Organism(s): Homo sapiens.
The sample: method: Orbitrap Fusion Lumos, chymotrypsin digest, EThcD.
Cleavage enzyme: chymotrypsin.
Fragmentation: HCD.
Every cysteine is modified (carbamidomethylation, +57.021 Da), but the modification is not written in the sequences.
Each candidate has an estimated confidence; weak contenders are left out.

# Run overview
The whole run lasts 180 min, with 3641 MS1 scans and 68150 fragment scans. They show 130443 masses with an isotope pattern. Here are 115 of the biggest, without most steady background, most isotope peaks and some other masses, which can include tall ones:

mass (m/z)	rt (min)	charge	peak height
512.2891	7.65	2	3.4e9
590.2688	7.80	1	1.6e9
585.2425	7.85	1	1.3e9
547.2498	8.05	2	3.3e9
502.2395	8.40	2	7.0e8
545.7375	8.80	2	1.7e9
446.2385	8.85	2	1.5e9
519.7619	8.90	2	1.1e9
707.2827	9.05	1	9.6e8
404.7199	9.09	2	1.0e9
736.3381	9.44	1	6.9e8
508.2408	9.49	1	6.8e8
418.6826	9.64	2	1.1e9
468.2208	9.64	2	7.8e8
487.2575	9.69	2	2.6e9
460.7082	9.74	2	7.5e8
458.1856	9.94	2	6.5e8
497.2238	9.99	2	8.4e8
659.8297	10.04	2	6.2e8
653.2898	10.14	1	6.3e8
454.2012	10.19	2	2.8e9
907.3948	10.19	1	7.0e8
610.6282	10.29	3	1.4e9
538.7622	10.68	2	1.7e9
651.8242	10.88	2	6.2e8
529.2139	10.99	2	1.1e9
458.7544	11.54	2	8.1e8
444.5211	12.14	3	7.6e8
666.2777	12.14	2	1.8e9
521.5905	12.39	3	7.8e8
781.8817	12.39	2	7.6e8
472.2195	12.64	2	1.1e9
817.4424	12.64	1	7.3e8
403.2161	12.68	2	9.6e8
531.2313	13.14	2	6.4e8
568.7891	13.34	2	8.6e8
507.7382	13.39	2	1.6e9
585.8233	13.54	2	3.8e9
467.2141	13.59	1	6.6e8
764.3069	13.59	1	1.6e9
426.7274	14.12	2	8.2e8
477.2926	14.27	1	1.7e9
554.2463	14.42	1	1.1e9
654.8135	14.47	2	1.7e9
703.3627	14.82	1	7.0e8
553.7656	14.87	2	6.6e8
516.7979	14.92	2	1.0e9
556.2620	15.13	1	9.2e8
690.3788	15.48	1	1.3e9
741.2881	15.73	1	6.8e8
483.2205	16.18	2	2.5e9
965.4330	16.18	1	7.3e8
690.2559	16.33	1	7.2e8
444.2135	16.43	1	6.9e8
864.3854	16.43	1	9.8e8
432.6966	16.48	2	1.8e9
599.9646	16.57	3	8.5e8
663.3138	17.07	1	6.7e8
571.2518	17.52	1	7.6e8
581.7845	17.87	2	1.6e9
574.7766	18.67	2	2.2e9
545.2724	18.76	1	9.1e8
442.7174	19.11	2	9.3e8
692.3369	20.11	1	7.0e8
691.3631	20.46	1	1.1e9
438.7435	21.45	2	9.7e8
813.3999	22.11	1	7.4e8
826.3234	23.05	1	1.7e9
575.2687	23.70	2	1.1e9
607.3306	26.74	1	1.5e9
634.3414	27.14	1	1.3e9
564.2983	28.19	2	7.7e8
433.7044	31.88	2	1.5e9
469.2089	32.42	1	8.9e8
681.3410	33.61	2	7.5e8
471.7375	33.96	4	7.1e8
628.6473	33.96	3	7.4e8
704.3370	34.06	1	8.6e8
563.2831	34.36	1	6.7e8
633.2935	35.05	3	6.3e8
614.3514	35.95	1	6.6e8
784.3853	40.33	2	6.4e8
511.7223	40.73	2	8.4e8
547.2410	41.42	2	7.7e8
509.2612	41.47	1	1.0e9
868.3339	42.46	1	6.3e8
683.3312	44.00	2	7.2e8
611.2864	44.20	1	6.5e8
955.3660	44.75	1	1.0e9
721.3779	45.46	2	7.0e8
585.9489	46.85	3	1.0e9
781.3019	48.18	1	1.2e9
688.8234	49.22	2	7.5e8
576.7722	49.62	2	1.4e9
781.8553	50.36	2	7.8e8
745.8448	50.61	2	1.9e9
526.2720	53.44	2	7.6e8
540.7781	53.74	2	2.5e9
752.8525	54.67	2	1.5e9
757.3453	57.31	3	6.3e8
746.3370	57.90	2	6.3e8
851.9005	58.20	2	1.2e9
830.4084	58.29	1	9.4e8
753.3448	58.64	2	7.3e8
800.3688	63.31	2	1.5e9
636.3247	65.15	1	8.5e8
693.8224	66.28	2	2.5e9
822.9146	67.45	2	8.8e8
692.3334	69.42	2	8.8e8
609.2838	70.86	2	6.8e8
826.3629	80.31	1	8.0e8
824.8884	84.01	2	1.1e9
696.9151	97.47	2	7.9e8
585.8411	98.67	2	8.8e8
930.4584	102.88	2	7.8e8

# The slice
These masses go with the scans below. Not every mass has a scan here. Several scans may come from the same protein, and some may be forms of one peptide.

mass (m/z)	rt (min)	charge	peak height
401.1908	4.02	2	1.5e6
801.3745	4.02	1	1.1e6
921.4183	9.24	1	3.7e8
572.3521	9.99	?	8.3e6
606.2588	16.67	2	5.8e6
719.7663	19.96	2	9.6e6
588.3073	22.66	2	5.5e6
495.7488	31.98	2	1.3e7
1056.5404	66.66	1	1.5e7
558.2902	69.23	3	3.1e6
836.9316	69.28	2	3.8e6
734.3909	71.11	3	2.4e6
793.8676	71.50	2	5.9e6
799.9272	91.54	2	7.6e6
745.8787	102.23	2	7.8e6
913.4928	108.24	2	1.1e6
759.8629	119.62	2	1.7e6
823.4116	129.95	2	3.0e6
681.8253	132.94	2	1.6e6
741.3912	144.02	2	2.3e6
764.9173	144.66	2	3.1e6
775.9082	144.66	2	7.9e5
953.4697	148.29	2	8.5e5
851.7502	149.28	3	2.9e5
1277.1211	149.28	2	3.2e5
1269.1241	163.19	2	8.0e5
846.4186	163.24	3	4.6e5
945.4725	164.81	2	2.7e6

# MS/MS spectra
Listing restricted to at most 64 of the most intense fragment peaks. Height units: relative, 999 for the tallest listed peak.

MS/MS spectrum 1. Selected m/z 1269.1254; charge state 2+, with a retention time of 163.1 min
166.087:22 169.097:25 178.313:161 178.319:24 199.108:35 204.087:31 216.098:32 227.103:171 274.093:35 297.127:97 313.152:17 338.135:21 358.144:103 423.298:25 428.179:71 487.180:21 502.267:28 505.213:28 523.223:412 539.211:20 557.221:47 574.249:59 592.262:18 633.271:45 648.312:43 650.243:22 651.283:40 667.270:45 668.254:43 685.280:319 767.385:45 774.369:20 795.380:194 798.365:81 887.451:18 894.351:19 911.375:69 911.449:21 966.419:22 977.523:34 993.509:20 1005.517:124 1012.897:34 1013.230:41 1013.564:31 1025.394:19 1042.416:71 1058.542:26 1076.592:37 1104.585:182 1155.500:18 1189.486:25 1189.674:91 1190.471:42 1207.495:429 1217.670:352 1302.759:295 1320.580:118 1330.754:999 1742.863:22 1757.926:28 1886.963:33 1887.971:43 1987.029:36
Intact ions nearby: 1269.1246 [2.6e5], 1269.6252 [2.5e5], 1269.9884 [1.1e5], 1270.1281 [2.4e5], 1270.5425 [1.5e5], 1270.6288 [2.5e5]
Call: SERQFFPIVIIPTNDEQPEMF - 0.99
Source protein: FRAS1-related extracellular matrix protein 2 (FREM2, Q5SZK8)
Assignments: y1 (166.087); y2 (297.127); y4 (523.223); y5 (651.283); y10 (1207.495); y11 (1320.580); y15 (1742.863); b5 (648.312); b6 (795.380); b8 (1005.517); b9 (1104.585); b10 (1217.670); b11 (1330.754); b15 (1757.926); b16 (1886.963); y4-H2O (505.213); y5-H2O (633.271); y10-H2O (1189.486); y10-NH3 (1190.471); a6 (767.385); a8 (977.523); a9 (1076.592); a10 (1189.674); a11 (1302.759); internal-PT (199.108); internal-TN (216.098); internal-PE (227.103); internal-PTN (313.152); internal-PEM (358.144); internal-PIVI (423.298); internal-PTND (428.179); internal-NDEQ (487.180); internal-PTNDE (557.221); internal-PTNDEQ (685.280); b16 iso1 (1887.971)

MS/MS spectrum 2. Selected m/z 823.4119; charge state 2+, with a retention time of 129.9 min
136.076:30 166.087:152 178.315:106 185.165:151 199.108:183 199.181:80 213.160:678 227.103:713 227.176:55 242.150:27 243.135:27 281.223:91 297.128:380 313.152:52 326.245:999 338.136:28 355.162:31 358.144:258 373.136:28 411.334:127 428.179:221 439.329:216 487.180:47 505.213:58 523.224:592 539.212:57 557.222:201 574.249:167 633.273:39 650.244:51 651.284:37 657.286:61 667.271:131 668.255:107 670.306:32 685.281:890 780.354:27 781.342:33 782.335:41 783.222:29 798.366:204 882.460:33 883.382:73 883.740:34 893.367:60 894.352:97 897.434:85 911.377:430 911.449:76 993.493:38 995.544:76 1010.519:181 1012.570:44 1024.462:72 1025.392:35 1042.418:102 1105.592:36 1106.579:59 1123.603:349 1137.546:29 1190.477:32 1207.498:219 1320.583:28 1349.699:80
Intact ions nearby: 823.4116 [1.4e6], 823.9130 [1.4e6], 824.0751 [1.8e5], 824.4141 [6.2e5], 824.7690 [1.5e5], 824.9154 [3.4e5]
Relative to scan 1, the neutral mass is about 891.43 Da lighter. The peaks in common include that scan's y1, y2, y4, y5, y10 and y11. Moved by the same mass: that scan's b9 to 213.160 (b2 here), b10 to 326.245 (b3 here), b11 to 439.329 (b4 here), b16 to 995.544 (b9 here).
Call: IVIIPTNDEQPEMF - 0.99
Source protein: FRAS1-related extracellular matrix protein 2 (FREM2, Q5SZK8)
Assignments: y1 (166.087); y2 (297.128); y4 (523.224); y5 (651.284); y10 (1207.498); y11 (1320.583); b2 (213.160); b3 (326.245); b4 (439.329); b9 (995.544); b10 (1123.603); b12 (1349.699); y4-H2O (505.213); y5-H2O (633.273); y10-NH3 (1190.477); b10-H2O (1105.592); b10-NH3 (1106.579); a2 (185.165); a4 (411.334); internal-PT (199.108); internal-II-CO (199.181); internal-PE (227.103); internal-II (227.176); internal-PTN (313.152); internal-EQP (355.162); internal-PEM (358.144); internal-DEQ (373.136); internal-PTND (428.179); internal-NDEQ (487.180); internal-PTNDE (557.222); internal-PTNDEQ (685.281)

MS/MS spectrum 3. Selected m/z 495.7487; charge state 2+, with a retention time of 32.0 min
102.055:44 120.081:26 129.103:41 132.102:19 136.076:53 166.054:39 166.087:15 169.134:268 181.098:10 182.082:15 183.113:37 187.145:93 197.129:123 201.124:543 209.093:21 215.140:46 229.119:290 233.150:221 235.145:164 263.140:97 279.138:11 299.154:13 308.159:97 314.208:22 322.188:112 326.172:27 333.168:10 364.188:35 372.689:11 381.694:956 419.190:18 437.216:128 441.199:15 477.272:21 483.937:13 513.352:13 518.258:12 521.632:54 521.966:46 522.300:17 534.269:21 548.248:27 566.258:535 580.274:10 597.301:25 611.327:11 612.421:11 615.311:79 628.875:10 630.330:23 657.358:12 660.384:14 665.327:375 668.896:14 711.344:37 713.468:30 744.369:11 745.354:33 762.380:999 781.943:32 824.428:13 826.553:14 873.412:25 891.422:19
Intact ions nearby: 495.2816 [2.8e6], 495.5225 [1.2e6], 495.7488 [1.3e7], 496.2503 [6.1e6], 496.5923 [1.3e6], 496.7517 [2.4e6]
Call: VEPVEDRF - 0.99
Source protein: FRAS1-related extracellular matrix protein 2 (FREM2, Q5SZK8)
Assignments: y1 (166.087); y2 (322.188); y3 (437.216); y4 (566.258); y5 (665.327); y5++ (333.168); y6 (762.380); y6++ (381.694); y7 (891.422); b2 (229.119); b3 (326.172); y4-H2O (548.248); y6-H2O (744.369); y6-NH3 (745.354); y6-H2O++ (372.689); y7-H2O (873.412); b3-H2O (308.159); a2 (201.124); internal-PV-CO (169.134); internal-PV (197.129); internal-PVED (441.199); internal-PVEDR (597.301); imm. E (102.055); imm. F (120.081)

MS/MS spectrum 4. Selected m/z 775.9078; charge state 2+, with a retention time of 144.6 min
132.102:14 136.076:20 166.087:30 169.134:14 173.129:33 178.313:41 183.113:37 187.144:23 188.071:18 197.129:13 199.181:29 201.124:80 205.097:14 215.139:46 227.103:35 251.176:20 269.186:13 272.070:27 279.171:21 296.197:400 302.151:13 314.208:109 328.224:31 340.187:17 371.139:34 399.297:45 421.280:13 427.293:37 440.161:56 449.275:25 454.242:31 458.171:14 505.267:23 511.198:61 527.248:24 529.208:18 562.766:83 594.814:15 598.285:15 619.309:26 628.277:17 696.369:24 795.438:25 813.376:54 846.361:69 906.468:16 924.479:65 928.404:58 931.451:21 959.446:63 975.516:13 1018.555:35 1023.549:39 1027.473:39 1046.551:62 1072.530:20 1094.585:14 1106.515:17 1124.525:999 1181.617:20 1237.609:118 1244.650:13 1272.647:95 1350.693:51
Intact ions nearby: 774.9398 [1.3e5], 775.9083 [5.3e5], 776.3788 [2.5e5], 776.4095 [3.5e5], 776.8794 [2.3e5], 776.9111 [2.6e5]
Call: VTILPVDSQAPEIF and a sodium ion in place of a proton (+21.982 Da), position not fixed by the fragments - 0.90
Source protein: FRAS1-related extracellular matrix protein 2 (FREM2, Q5SZK8)
Assignments: y1 (166.087); y2 (279.171); y4 (527.248); y5 (598.285); y7 (813.376); y8 (928.404); y9 (1027.473); y10 (1124.525); y11 (1237.609); y12 (1350.693); b2 (201.124); b3 (314.208); b4 (427.293); b12 (1272.647); y10-H2O (1106.515); b2-H2O (183.113); b3-H2O (296.197); a2 (173.129); a4 (399.297); a12 (1244.650); internal-PV-CO (169.134); internal-TI-CO (187.144); internal-PV (197.129); internal-TI (215.139); internal-TIL (328.224)

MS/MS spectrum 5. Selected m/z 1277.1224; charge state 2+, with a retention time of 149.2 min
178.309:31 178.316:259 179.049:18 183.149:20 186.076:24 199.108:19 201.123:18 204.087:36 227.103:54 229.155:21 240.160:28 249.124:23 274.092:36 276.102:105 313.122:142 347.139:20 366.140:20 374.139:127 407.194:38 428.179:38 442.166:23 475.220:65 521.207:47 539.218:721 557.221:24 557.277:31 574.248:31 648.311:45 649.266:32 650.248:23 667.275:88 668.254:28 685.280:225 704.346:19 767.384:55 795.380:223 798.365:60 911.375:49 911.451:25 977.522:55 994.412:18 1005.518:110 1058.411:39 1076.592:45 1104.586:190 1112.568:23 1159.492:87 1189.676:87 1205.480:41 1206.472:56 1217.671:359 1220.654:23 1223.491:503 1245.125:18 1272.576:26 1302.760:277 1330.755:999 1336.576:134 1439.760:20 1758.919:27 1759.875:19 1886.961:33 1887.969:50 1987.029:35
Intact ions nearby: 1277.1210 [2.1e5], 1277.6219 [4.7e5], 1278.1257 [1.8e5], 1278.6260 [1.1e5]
Relative to scan 1, the neutral mass is about 15.99 Da heavier. Shared peaks include that scan's b5, b6, b8, b9, b10, b11 and b16. Shifted by that mass: scan 1's y2 to 313.122, y4 to 539.218, y5 to 667.275, y10 to 1223.491, y11 to 1336.576.
Call: SERQFFPIVIIPTNDEQPEM(ox)F - 0.99
Source protein: FRAS1-related extracellular matrix protein 2 (FREM2, Q5SZK8)
Assignments: y2 (313.122); y3 (442.166); y4 (539.218); y5 (667.275); y10 (1223.491); y11 (1336.576); b5 (648.311); b6 (795.380); b8 (1005.518); b9 (1104.586); b10 (1217.671); b11 (1330.755); b16 (1886.961); y2-CH4SO (249.124); y4-CH4SO (475.220); y4-H2O (521.207); y5-H2O (649.266); y5-NH3 (650.248); y10-CH4SO (1159.492); y10-H2O (1205.480); y10-NH3 (1206.472); y11-CH4SO (1272.576); a6 (767.384); a8 (977.522); a9 (1076.592); a10 (1189.676); a11 (1302.760); prec-CH4SO++ (1245.125); internal-PT (199.108); internal-PE (227.103); internal-PEM(ox) (374.139); internal-PTND (428.179); internal-PTNDE (557.221); internal-PTNDEQ (685.280); b16 iso1 (1887.969)

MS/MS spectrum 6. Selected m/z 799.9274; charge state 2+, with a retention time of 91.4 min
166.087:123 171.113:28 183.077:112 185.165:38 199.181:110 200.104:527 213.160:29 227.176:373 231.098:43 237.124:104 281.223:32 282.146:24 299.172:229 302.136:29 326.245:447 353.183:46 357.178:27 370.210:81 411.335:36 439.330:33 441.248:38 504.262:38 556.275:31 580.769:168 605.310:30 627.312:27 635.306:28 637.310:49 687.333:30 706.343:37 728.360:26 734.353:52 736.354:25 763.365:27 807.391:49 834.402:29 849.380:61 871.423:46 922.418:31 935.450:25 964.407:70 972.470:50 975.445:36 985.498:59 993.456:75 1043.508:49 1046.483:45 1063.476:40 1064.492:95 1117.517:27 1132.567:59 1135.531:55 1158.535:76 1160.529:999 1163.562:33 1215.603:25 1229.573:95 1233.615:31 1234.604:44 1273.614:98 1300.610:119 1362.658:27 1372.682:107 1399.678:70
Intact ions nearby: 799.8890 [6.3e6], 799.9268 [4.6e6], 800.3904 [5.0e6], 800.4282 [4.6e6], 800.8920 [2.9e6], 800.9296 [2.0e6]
Call: IIVIPVDDETPRMT - 0.99
Source protein: FRAS1-related extracellular matrix protein 2 (FREM2, Q5SZK8)
Assignments: y4 (504.262); y5 (605.310); y6 (734.353); y7 (849.380); y8 (964.407); y9 (1063.476); y10 (1160.529); y10++ (580.769); y11 (1273.614); y11++ (637.310); y12 (1372.682); b2 (227.176); b3 (326.245); b4 (439.330); a2 (199.181); a4 (411.335); internal-IV-CO (185.165); internal-IV (213.160); internal-ET (231.098)

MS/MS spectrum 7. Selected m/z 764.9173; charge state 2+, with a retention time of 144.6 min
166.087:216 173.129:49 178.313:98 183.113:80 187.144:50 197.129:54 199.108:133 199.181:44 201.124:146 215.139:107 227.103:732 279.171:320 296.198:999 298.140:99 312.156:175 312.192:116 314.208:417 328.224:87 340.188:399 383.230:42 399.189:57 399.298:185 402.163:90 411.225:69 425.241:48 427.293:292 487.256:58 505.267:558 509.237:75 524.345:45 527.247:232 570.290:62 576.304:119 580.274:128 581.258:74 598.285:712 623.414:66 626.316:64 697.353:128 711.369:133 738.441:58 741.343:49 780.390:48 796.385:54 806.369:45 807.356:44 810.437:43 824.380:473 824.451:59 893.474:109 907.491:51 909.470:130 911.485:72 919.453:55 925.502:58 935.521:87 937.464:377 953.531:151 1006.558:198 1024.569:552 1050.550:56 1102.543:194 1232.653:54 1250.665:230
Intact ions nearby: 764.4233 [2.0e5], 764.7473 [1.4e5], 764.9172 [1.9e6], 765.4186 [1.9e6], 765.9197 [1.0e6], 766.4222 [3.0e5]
Against scan 4, the neutral mass is about 21.98 Da lighter. Shared peaks include that scan's b2, b3, b4, y1 and y2. Shifted by that mass: scan 4's b12 to 1250.665, y4 to 505.267, y5 to 576.304, y10 to 1102.543.
Call: VTILPVDSQAPEIF - 0.99
Source protein: FRAS1-related extracellular matrix protein 2 (FREM2, Q5SZK8)
Assignments: y1 (166.087); y2 (279.171); y4 (505.267); y5 (576.304); y10 (1102.543); b2 (201.124); b3 (314.208); b4 (427.293); b5 (524.345); b6 (623.414); b7 (738.441); b9 (953.531); b10 (1024.569); b12 (1250.665); y4-H2O (487.256); b2-H2O (183.113); b3-H2O (296.198); b9-H2O (935.521); b10-H2O (1006.558); b12-H2O (1232.653); a2 (173.129); a4 (399.298); internal-TI-CO (187.144); internal-PV (197.129); internal-PE-CO (199.108); internal-TI (215.139); internal-PE (227.103); internal-APE (298.140); internal-PVD (312.156); internal-TIL (328.224); internal-PEI (340.188); internal-PVDS (399.189); internal-DSQA (402.163); internal-APEI (411.225); internal-LPVD (425.241); internal-PVDSQ (527.247); internal-PVDSQA (598.285)

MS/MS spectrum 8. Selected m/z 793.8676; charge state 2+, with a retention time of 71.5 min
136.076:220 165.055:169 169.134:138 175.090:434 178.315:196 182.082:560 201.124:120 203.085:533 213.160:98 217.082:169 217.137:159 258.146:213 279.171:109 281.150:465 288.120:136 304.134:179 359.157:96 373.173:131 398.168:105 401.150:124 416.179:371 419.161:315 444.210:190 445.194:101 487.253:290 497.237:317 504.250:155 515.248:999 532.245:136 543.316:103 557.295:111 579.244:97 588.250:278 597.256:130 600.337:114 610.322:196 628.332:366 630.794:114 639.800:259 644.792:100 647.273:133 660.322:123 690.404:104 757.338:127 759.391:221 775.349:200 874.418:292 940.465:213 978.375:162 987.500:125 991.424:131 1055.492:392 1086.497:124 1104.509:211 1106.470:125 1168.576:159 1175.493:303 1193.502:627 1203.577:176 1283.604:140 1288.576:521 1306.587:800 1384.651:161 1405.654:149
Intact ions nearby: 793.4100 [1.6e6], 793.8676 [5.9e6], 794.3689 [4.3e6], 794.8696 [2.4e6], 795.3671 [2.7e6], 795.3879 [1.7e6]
Call: MATDLDSEDKSLVY - 0.99
Source protein: FRAS1-related extracellular matrix protein 2 (FREM2, Q5SZK8)
Assignments: y1 (182.082); y2 (281.150); y8 (940.465); y9 (1055.492); y10 (1168.576); y11 (1283.604); y12 (1384.651); b2 (203.085); b3 (304.134); b4 (419.161); b5 (532.245); b6 (647.273); b9 (978.375); b10 (1106.470); b11 (1193.502); b11++ (597.256); b12 (1306.587); b13 (1405.654); b4-H2O (401.150); b11-H2O (1175.493); b11-H2O++ (588.250); b12-H2O (1288.576); b12-H2O++ (644.792); a2 (175.090); a5 (504.250); internal-SL (201.124); internal-LV (213.160); internal-TD (217.082); internal-ATD (288.120); internal-EDK (373.173); internal-TDLD (445.194); imm. Y (136.076)

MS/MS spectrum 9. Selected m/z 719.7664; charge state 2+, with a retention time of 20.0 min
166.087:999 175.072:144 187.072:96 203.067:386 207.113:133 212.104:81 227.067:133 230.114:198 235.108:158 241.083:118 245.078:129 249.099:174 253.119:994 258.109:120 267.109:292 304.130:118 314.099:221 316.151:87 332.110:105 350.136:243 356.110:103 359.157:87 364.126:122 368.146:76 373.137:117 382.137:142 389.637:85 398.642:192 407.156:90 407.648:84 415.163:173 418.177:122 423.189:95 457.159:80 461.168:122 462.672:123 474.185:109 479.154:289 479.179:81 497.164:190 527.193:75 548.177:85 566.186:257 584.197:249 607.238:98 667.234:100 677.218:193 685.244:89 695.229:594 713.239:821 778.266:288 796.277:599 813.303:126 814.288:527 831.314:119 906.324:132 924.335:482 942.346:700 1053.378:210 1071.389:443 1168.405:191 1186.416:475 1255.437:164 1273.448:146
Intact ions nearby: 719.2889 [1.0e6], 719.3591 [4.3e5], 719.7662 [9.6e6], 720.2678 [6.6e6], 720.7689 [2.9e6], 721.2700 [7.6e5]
Call: EHDDSETQEDSF - 0.99
Source protein: FRAS1-related extracellular matrix protein 2 (FREM2, Q5SZK8)
Assignments: y1 (166.087); y2 (253.119); y3 (368.146); b2 (267.109); b3 (382.137); b4 (497.164); b5 (584.197); b6 (713.239); b7 (814.288); b7++ (407.648); b8 (942.346); b9 (1071.389); b10 (1186.416); b11 (1273.448); y2-H2O (235.108); y3-H2O (350.136); y4-H2O (479.179); y5-H2O (607.238); b2-H2O (249.099); b3-H2O (364.126); b4-H2O (479.154); b5-H2O (566.186); b6-H2O (695.229); b7-H2O (796.277); b7-H2O++ (398.642); b8-H2O (924.335); b8-H2O++ (462.672); b9-H2O (1053.378); b9-H2O++ (527.193); b10-H2O (1168.405); b11-H2O (1255.437); a6 (685.244); internal-DS-CO (175.072); internal-DS (203.067); internal-TQ-H2O (212.104); internal-ED-H2O (227.067); internal-TQ (230.114); internal-ED (245.078); internal-QE (258.109); internal-DSE-H2O (314.099); internal-DSE (332.110); internal-ETQ (359.157); internal-QED (373.137); internal-TQED (474.185)

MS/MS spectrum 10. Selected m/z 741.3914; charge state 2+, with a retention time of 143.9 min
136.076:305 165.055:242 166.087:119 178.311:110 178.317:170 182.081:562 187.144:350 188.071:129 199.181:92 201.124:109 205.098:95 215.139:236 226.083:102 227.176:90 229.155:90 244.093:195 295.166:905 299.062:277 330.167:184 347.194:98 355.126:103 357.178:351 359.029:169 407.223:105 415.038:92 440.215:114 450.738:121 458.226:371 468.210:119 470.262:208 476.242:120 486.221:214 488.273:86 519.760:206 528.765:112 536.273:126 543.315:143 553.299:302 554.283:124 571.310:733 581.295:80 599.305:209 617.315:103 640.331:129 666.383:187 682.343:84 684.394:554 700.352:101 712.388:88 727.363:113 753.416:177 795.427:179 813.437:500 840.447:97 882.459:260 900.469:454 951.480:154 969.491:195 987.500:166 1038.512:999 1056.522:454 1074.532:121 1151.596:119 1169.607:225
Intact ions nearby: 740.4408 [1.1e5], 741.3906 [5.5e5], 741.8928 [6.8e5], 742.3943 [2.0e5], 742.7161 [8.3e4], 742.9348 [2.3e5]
Call: TLDQIIESSSIIY - 0.99
Source protein: FRAS1-related extracellular matrix protein 2 (FREM2, Q5SZK8)
Assignments: y1 (182.081); y2 (295.166); b2 (215.139); b3 (330.167); b4 (458.226); b5 (571.310); b6 (684.394); b7 (813.437); b8 (900.469); b9 (987.500); b10 (1074.532); b4-H2O (440.215); b5-H2O (553.299); b5-NH3 (554.283); b6-H2O (666.383); b7-H2O (795.427); b8-H2O (882.459); b9-H2O (969.491); b10-H2O (1056.522); b11-H2O (1169.607); a2 (187.144); a5 (543.315); internal-II-CO (199.181); internal-SI (201.124); internal-II (227.176); internal-DQ (244.093); internal-LDQ (357.178); internal-LDQI (470.262); imm. Y (136.076)

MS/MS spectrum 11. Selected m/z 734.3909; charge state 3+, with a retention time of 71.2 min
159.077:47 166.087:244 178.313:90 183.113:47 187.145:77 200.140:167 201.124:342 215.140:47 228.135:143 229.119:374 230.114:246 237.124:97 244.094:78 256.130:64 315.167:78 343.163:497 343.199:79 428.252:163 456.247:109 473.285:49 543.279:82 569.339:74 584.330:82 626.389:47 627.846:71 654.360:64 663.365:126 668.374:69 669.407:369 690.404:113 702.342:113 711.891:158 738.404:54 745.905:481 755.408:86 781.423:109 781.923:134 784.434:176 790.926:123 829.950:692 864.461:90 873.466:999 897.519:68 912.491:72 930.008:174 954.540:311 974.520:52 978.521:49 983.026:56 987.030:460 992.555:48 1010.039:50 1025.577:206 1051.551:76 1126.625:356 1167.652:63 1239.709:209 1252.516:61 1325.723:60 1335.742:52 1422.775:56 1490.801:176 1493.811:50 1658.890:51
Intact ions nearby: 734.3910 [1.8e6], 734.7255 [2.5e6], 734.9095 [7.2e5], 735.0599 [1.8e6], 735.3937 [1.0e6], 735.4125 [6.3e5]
Call: VENISPAPGSEKSRAGIAISAF - 0.90
Source protein: FRAS1-related extracellular matrix protein 2 (FREM2, Q5SZK8)
Assignments: y1 (166.087); y2 (237.124); y10 (992.555); y15 (1490.801); y15++ (745.905); y16++ (781.423); y17 (1658.890); y17++ (829.950); y18++ (873.466); y19++ (930.008); y20++ (987.030); y21++ (1051.551); b2 (229.119); b3 (343.163); b4 (456.247); b5 (543.279); b20++ (983.026); y18-H2O++ (864.461); y20-NH3++ (978.521); b20-NH3++ (974.520); b21-NH3++ (1010.039); a2 (201.124); a3 (315.167); a4 (428.252); internal-SA (159.077); internal-NI-CO (200.140); internal-NI (228.135); internal-EN (244.094); internal-SPA (256.130); internal-AISA (343.199); y16++ iso1 (781.923)

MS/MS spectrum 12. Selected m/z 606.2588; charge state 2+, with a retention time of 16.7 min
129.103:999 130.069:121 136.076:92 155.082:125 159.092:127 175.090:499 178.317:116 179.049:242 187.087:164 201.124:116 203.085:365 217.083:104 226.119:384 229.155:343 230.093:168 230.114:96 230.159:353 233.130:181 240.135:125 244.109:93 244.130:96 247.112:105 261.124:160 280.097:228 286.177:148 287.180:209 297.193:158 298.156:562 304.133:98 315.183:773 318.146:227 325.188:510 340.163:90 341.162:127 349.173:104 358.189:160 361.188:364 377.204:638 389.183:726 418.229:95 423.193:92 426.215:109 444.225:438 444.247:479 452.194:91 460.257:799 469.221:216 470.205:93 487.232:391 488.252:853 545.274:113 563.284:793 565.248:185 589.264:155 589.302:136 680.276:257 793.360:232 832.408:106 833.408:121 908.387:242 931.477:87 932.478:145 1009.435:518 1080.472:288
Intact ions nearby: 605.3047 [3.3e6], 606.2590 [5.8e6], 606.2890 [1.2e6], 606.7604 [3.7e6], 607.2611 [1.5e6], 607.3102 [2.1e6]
Against scan 8, the neutral mass is about 375.22 Da lighter. The peaks in common include scan 8's b2 and b3. Shifted by that mass: scan 8's y8 to 565.248 (y5 here), y9 to 680.276 (y6 here), y10 to 793.360 (y7 here), y11 to 908.387 (y8 here), y12 to 1009.435 (y9 here).
Call: MATDLDSEDKS - 0.99
Source protein: FRAS1-related extracellular matrix protein 2 (FREM2, Q5SZK8)
Assignments: y3 (349.173); y5 (565.248); y6 (680.276); y7 (793.360); y8 (908.387); y9 (1009.435); y10 (1080.472); b2 (203.085); b3 (304.133); a2 (175.090)

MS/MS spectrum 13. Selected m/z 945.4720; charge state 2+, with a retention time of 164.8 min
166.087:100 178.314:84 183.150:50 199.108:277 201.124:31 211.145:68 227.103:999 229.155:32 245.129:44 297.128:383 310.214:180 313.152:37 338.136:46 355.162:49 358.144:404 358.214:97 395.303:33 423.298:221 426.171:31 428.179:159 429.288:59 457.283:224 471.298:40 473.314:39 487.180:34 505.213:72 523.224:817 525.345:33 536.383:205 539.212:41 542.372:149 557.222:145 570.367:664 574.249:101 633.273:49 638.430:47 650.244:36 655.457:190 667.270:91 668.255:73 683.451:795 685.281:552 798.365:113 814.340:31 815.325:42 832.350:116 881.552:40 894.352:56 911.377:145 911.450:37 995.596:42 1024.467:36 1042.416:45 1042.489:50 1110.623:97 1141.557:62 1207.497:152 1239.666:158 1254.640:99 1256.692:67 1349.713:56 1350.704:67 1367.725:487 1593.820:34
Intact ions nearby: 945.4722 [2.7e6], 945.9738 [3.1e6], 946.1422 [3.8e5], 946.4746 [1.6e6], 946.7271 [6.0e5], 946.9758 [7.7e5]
Relative to scan 2, this peptide measures about 244.12 Da heavier. The peaks in common include scan 2's y1, y2, y4 and y10. Moved by the same mass: scan 2's b2 to 457.283 (b4 here), b3 to 570.367 (b5 here), b4 to 683.451 (b6 here), b9 to 1239.666 (b11 here), b10 to 1367.725 (b12 here).
Call: FPIVIIPTNDEQPEMF - 0.99
Source protein: FRAS1-related extracellular matrix protein 2 (FREM2, Q5SZK8)
Assignments: y1 (166.087); y2 (297.128); y3 (426.171); y4 (523.224); y10 (1207.497); b2 (245.129); b3 (358.214); b4 (457.283); b5 (570.367); b6 (683.451); b8 (881.552); b9 (995.596); b10 (1110.623); b11 (1239.666); b12 (1367.725); b14 (1593.820); y4-H2O (505.213); y5-H2O (633.273); b12-H2O (1349.713); b12-NH3 (1350.704); a4 (429.288); a5 (542.372); a6 (655.457); internal-PI-CO (183.150); internal-PT (199.108); internal-PI (211.145); internal-PE (227.103); internal-PIV (310.214); internal-PTN (313.152); internal-EQP (355.162); internal-PEM (358.144); internal-PIVI (423.298); internal-PTND (428.179); internal-NDEQ (487.180); internal-PIVII (536.383); internal-PTNDE (557.222); internal-PTNDEQ (685.281)

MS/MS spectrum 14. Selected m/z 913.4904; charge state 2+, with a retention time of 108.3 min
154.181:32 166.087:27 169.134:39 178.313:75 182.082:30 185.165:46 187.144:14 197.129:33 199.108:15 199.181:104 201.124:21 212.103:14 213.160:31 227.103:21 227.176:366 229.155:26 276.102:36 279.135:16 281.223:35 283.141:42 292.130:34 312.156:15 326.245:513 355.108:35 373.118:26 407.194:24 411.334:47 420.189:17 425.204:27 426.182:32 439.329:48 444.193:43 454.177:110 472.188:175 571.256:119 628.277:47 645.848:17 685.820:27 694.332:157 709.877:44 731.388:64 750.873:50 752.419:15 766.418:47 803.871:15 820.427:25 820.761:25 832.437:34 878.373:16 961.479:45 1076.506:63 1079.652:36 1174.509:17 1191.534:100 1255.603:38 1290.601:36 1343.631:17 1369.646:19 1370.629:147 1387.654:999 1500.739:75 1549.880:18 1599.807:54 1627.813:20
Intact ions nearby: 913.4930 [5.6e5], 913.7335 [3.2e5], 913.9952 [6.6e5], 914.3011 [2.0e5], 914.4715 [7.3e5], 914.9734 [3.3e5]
Against scan 6, the neutral mass is about 227.13 Da heavier. Recurring here: that scan's b2, b3 and b4. Shifted by that mass: that scan's y4 to 731.388 (y6 here), y5 to 832.437 (y7 here), y6 to 961.479 (y8 here), y7 to 1076.506 (y9 here), y8 to 1191.534 (y10 here).
Call: IIVIPVDDETPRMTIN - 0.99
Source protein: FRAS1-related extracellular matrix protein 2 (FREM2, Q5SZK8)
Assignments: y6 (731.388); y7 (832.437); y8 (961.479); y9 (1076.506); y10 (1191.534); y11 (1290.601); y12 (1387.654); y12++ (694.332); y13 (1500.739); y13++ (750.873); y14 (1599.807); b2 (227.176); b3 (326.245); b4 (439.329); y10-NH3 (1174.509); y12-H2O (1369.646); y12-NH3 (1370.629); y12-NH3++ (685.820); a2 (199.181); a4 (411.334); internal-PV-CO (169.134); internal-IV-CO (185.165); internal-PV (197.129); internal-TP (199.108); internal-IV (213.160); internal-PVD (312.156)

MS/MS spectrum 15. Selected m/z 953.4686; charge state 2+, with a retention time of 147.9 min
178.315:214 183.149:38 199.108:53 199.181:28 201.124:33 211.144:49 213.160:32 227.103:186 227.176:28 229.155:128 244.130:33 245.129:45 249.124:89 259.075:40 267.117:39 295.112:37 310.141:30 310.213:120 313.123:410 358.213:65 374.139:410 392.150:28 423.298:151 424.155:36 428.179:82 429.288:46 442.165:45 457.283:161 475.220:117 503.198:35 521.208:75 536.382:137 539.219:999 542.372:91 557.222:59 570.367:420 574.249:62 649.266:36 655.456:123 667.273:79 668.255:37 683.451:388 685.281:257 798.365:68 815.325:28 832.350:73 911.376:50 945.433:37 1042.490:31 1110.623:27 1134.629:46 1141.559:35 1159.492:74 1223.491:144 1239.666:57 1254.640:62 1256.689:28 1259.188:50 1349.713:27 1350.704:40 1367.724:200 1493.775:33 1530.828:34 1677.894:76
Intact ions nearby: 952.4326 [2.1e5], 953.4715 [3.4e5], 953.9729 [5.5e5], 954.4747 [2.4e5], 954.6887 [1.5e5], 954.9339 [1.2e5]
Relative to scan 13, the neutral mass is about 15.99 Da heavier. Shared peaks include scan 13's b2, b3, b4, b5, b6, b10, b11 and b12. Shifted by that mass: that scan's y2 to 313.123, y3 to 442.165, y4 to 539.219, y10 to 1223.491.
Call: FPIVIIPTNDEQPEM(ox)F - 0.99
Source protein: FRAS1-related extracellular matrix protein 2 (FREM2, Q5SZK8)
Assignments: y2 (313.123); y3 (442.165); y4 (539.219); y5 (667.273); y10 (1223.491); b2 (245.129); b3 (358.213); b4 (457.283); b5 (570.367); b6 (683.451); b10 (1110.623); b11 (1239.666); b12 (1367.724); y2-CH4SO (249.124); y2-H2O (295.112); y3-H2O (424.155); y4-CH4SO (475.220); y4-H2O (521.208); y5-H2O (649.266); y10-CH4SO (1159.492); b12-H2O (1349.713); b12-NH3 (1350.704); a4 (429.288); a5 (542.372); a6 (655.456); internal-PI-CO (183.149); internal-PT (199.108); internal-II-CO (199.181); internal-PI (211.144); internal-IV (213.160); internal-PE (227.103); internal-II (227.176); internal-PIV (310.213); internal-PEM(ox) (374.139); internal-PIVI (423.298); internal-PTND (428.179); internal-PIVII (536.382); internal-PTNDE (557.222); internal-PTNDEQ (685.281)

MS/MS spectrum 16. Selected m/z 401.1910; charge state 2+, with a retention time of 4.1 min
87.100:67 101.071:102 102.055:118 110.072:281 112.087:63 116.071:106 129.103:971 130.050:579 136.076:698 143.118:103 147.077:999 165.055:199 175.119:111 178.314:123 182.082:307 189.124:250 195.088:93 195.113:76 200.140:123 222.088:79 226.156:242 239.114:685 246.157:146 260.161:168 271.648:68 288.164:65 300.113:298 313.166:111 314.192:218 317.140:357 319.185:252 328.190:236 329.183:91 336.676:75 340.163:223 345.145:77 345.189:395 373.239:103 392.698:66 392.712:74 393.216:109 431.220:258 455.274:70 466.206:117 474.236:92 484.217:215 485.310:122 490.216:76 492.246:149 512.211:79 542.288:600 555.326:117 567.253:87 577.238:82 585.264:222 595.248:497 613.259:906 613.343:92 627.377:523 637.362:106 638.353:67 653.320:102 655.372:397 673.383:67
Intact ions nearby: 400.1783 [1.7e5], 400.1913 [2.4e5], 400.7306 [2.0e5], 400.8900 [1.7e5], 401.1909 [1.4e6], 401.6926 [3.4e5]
Call: THTSGEIG - 0.98
Source protein: FRAS1-related extracellular matrix protein 2 (FREM2, Q5SZK8)
Assignments: y2 (189.124); b2 (239.114); b3 (340.163); b5 (484.217); b6 (613.259); b5-H2O (466.206); b6-H2O (595.248); a6 (585.264); imm. E (102.055); imm. H (110.072)

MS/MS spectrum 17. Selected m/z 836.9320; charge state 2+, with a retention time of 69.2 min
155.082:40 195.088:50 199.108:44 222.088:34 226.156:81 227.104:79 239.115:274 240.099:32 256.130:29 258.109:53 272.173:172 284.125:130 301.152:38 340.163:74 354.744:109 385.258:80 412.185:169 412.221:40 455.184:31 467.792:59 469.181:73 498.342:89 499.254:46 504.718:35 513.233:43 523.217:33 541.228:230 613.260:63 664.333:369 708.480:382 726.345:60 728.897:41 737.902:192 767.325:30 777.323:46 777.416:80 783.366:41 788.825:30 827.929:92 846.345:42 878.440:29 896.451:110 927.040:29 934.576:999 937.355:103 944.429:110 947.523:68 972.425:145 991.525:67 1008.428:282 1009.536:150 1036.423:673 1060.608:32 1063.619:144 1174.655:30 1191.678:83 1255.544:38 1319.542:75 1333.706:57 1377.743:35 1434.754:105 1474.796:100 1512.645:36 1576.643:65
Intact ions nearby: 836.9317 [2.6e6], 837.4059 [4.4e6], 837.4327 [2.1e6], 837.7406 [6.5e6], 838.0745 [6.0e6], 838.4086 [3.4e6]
Relative to scan 16, this peptide measures about 871.48 Da heavier. Shared peaks include that scan's b2, b3 and b6. Moved by the same mass: that scan's y2 to 1060.608 (y10 here).
Call: THTSGEIGLLPKADSF - 0.90
Source protein: FRAS1-related extracellular matrix protein 2 (FREM2, Q5SZK8)
Assignments: y6 (664.333); y7 (777.416); y9 (947.523); y10 (1060.608); y13 (1333.706); y14 (1434.754); b2 (239.115); b3 (340.163); b6 (613.260); b7 (726.345); b8 (783.366); b9 (896.451); b10 (1009.536); b9-H2O (878.440); b10-H2O (991.525); prec-H2O++ (827.929); internal-PKAD (412.221); internal-PKADS (499.254)

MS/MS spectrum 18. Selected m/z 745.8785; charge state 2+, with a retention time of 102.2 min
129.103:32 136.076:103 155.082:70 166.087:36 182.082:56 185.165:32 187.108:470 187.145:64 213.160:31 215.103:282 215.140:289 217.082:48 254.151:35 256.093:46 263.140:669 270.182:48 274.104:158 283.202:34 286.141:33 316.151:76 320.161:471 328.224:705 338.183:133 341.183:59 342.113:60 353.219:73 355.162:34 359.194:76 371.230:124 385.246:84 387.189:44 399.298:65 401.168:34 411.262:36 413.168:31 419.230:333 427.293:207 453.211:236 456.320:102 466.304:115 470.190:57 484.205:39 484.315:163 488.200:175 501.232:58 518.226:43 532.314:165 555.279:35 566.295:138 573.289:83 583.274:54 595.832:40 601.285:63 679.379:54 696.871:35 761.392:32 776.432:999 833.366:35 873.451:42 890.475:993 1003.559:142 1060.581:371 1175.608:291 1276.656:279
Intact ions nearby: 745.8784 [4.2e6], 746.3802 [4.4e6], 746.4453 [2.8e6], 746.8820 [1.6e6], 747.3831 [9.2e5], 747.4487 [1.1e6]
Call: DVTDGINPLIDRY - 0.99
Source protein: FRAS1-related extracellular matrix protein 2 (FREM2, Q5SZK8)
Assignments: y1 (182.082); y2 (338.183); y3 (453.211); y4 (566.295); y5 (679.379); y6 (776.432); y7 (890.475); y8 (1003.559); y9 (1060.581); y10 (1175.608); y11 (1276.656); b2 (215.103); b3 (316.151); b5 (488.200); b6 (601.285); y7-NH3 (873.451); b4-H2O (413.168); b5-H2O (470.190); b6-H2O (583.274); a2 (187.108); a6 (573.289); internal-TD (217.082); internal-TDG-H2O (256.093); internal-TDG (274.104); internal-DGI (286.141); internal-TDGI (387.189); imm. Y (136.076)

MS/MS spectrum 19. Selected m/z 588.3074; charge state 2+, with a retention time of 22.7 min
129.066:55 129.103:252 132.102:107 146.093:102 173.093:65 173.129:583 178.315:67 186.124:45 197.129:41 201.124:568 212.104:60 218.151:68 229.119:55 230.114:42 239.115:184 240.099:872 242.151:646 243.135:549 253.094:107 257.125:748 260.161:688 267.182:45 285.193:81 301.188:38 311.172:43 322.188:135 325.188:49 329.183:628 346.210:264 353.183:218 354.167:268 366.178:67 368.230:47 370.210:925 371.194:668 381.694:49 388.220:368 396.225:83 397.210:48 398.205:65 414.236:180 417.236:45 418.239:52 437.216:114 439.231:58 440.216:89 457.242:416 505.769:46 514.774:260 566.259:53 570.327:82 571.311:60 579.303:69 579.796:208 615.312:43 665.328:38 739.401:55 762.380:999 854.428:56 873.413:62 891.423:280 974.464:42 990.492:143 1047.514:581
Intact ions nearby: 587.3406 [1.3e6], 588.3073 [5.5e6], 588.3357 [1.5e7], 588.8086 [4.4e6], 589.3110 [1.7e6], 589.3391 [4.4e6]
Relative to scan 3, the neutral mass is about 185.12 Da heavier. The peaks in common include scan 3's y2, y3, y4, y5, y6, y6++ and y7. Moved by the same mass: scan 3's b2 to 414.236 (b4 here).
Call: KGVEPVEDRF - 0.99
Source protein: FRAS1-related extracellular matrix protein 2 (FREM2, Q5SZK8)
Assignments: y2 (322.188); y3 (437.216); y4 (566.259); y5 (665.328); y6 (762.380); y6++ (381.694); y7 (891.423); y8 (990.492); y9 (1047.514); b2 (186.124); b3 (285.193); b4 (414.236); b7 (739.401); b8 (854.428); b9++ (505.769); y7-H2O (873.413); b3-H2O (267.182); b4-H2O (396.225); b4-NH3 (397.210); prec-H2O++ (579.303); prec-NH3++ (579.796)

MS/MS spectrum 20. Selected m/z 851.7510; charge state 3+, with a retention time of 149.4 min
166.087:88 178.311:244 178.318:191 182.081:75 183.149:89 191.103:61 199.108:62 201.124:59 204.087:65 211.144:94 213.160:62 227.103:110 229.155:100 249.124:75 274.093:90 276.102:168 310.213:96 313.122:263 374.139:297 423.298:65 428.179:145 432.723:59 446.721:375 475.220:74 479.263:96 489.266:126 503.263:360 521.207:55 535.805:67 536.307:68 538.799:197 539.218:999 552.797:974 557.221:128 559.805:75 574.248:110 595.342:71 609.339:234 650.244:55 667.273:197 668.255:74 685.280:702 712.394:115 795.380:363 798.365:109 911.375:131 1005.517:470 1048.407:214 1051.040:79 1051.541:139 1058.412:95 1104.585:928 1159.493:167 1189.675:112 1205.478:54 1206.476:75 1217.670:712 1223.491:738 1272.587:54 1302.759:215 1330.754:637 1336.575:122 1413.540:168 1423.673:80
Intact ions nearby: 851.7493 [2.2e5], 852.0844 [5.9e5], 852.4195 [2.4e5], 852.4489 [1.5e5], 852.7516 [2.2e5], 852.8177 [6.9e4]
Same neutral mass as scan 5, in a different charge state and at about the same time. Shared peaks include scan 5's b9, b10, b11, y2, y4, y5, y10 and y11.
Call: SERQFFPIVIIPTNDEQPEM(ox)F - 0.99
Source protein: FRAS1-related extracellular matrix protein 2 (FREM2, Q5SZK8)
Assignments: y1 (166.087); y2 (313.122); y4 (539.218); y5 (667.273); y10 (1223.491); y11 (1336.575); b6 (795.380); b7++ (446.721); b8 (1005.517); b8++ (503.263); b9 (1104.585); b9++ (552.797); b10 (1217.670); b10++ (609.339); b11 (1330.754); y2-CH4SO (249.124); y4-CH4SO (475.220); y4-H2O (521.207); y5-NH3 (650.244); y10-CH4SO (1159.493); y10-H2O (1205.478); a10 (1189.675); a11 (1302.759); internal-PI-CO (183.149); internal-PT (199.108); internal-PI (211.144); internal-IV (213.160); internal-PE (227.103); internal-PIV (310.213); internal-PEM(ox) (374.139); internal-PIVI (423.298); internal-PTND (428.179); internal-PTNDE (557.221); internal-PTNDEQ (685.280); y10-H2O iso1 (1206.476)

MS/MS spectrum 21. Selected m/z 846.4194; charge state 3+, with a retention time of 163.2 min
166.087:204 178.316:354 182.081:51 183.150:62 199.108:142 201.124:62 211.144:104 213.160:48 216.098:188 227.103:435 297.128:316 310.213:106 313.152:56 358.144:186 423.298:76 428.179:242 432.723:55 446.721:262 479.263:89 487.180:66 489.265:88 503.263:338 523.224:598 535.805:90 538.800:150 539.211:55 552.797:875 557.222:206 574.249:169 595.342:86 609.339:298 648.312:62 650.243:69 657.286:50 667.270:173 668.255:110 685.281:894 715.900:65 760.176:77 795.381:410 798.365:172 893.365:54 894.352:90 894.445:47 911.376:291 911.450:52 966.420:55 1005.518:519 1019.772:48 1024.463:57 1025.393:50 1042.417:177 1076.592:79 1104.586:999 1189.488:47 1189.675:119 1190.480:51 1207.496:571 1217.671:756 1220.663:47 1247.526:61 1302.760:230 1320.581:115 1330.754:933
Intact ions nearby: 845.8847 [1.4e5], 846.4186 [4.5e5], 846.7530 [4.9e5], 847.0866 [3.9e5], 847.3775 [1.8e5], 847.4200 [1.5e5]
The same neutral mass as scan 1, in a different charge state and at about the same time. The peaks in common include scan 1's b9, b10, b11, y1, y2, y4, y10 and y11.
Call: SERQFFPIVIIPTNDEQPEMF - 0.99
Source protein: FRAS1-related extracellular matrix protein 2 (FREM2, Q5SZK8)
Assignments: y1 (166.087); y2 (297.128); y4 (523.224); y10 (1207.496); y11 (1320.581); b5 (648.312); b6 (795.381); b7++ (446.721); b8 (1005.518); b8++ (503.263); b9 (1104.586); b9++ (552.797); b10 (1217.671); b10++ (609.339); b11 (1330.754); y10-H2O (1189.488); y10-NH3 (1190.480); a9 (1076.592); a10 (1189.675); a11 (1302.760); internal-PI-CO (183.150); internal-PT (199.108); internal-PI (211.144); internal-IV (213.160); internal-TN (216.098); internal-PE (227.103); internal-PIV (310.213); internal-PTN (313.152); internal-PEM (358.144); internal-PIVI (423.298); internal-PTND (428.179); internal-NDEQ (487.180); internal-PTNDE (557.222); internal-PTNDEQ (685.281)

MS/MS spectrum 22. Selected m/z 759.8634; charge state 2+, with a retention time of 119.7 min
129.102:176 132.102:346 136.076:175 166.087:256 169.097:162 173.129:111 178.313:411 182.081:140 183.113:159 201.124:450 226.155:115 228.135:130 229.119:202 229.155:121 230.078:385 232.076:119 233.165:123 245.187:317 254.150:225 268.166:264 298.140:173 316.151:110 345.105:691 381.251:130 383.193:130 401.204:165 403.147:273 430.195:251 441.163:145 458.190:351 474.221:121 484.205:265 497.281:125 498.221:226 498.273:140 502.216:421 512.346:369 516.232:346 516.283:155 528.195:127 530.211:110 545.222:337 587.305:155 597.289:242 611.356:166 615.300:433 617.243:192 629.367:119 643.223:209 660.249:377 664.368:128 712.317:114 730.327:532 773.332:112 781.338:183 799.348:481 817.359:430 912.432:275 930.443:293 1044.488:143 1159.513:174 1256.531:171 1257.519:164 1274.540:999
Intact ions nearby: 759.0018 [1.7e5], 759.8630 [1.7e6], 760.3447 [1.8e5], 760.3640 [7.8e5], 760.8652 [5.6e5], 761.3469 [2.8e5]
Call: ISAEDVDSLNDDIL - 0.99
Source protein: FRAS1-related extracellular matrix protein 2 (FREM2, Q5SZK8)
Assignments: y1 (132.102); y2 (245.187); b2 (201.124); b4 (401.204); b5 (516.232); b6 (615.300); b7 (730.327); b8 (817.359); b9 (930.443); b10 (1044.488); b11 (1159.513); b12 (1274.540); b2-H2O (183.113); b3-H2O (254.150); b4-H2O (383.193); b5-H2O (498.221); b6-H2O (597.289); b7-H2O (712.317); b8-H2O (799.348); b9-H2O (912.432); b12-H2O (1256.531); b12-NH3 (1257.519); a2 (173.129); a6 (587.305); internal-LN (228.135); internal-DI (229.119); internal-ND (230.078); internal-DSL-H2O (298.140); internal-DSL (316.151); internal-NDD (345.105); internal-SAED (403.147); internal-DSLN (430.195); internal-LNDD (458.190)

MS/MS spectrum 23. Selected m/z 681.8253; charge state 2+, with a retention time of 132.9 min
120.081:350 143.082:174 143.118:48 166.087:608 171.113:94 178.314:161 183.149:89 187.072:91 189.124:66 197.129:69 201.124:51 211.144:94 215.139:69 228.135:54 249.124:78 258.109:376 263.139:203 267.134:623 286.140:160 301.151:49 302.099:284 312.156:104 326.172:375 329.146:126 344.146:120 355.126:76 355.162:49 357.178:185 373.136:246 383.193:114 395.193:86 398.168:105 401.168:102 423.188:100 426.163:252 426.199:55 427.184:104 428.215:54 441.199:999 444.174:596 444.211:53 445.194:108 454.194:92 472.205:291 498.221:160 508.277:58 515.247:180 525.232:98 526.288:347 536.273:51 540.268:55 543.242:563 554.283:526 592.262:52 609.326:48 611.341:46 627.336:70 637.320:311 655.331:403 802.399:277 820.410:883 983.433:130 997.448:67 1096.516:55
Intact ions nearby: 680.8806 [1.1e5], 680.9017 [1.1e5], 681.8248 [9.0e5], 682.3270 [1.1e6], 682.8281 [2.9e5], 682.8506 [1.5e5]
Call: AADADVPLDDLTF - 0.99
Source protein: FRAS1-related extracellular matrix protein 2 (FREM2, Q5SZK8)
Assignments: y1 (166.087); y2 (267.134); y7 (820.410); b2 (143.082); b3 (258.109); b4 (329.146); b5 (444.174); b6 (543.242); b10 (983.433); b11 (1096.516); y2-H2O (249.124); y5-H2O (592.262); y7-H2O (802.399); b5-H2O (426.163); b6-H2O (525.232); a4 (301.151); a6 (515.247); internal-PL-CO (183.149); internal-AD (187.072); internal-VP (197.129); internal-PL (211.144); internal-LT (215.139); internal-ADV (286.140); internal-DAD (302.099); internal-DVP (312.156); internal-PLD (326.172); internal-LDD (344.146); internal-ADAD (373.136); internal-ADVP (383.193); internal-DADV (401.168); internal-PLDD (441.199); internal-DDLT (445.194); internal-PLDDL (554.283); internal-PLDDLT (655.331); imm. F (120.081)

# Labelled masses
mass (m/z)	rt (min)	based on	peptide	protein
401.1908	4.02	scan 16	THTSGEIG	FREM2
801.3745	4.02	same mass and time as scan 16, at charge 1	THTSGEIG	FREM2
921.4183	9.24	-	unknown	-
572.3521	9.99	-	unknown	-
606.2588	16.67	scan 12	MATDLDSEDKS	FREM2
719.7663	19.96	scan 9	EHDDSETQEDSF	FREM2
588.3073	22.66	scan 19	KGVEPVEDRF	FREM2
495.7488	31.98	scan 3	VEPVEDRF	FREM2
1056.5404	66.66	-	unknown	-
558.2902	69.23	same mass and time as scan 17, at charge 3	THTSGEIGLLPKADSF	FREM2
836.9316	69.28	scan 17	THTSGEIGLLPKADSF	FREM2
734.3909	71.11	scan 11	VENISPAPGSEKSRAGIAISAF	FREM2
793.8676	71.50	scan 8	MATDLDSEDKSLVY	FREM2
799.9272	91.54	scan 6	IIVIPVDDETPRMT	FREM2
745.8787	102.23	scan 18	DVTDGINPLIDRY	FREM2
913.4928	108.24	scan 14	IIVIPVDDETPRMTIN	FREM2
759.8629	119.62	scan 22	ISAEDVDSLNDDIL	FREM2
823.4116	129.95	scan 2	IVIIPTNDEQPEMF	FREM2
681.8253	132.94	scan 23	AADADVPLDDLTF	FREM2
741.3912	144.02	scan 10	TLDQIIESSSIIY	FREM2
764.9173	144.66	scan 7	VTILPVDSQAPEIF	FREM2
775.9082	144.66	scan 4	VTILPVDSQAPEIF and a sodium ion in place of a proton (+21.982 Da), position not fixed by the fragments	FREM2
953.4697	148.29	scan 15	FPIVIIPTNDEQPEM(ox)F	FREM2
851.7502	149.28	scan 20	SERQFFPIVIIPTNDEQPEM(ox)F	FREM2
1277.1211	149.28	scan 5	SERQFFPIVIIPTNDEQPEM(ox)F	FREM2
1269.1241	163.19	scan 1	SERQFFPIVIIPTNDEQPEMF	FREM2
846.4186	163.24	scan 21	SERQFFPIVIIPTNDEQPEMF	FREM2
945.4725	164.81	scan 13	FPIVIIPTNDEQPEMF	FREM2

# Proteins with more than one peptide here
- Scans 1, 2, 3, 4, 5, 6, 7, 8, 9, 10, 11, 12, 13, 14, 15, 16, 17, 18, 19, 20, 21, 22 and 23: 18 peptides of FRAS1-related extracellular matrix protein 2 (FREM2, Q5SZK8). These scans cover residues 1017-1032, 1057-1070, 1090-1103, 1115-1136, 1154-1163, 1174-1194, 1215-1227, 1253-1277, 1294-1309, 1328-1341 and 1397-1409 of its 3169 residues.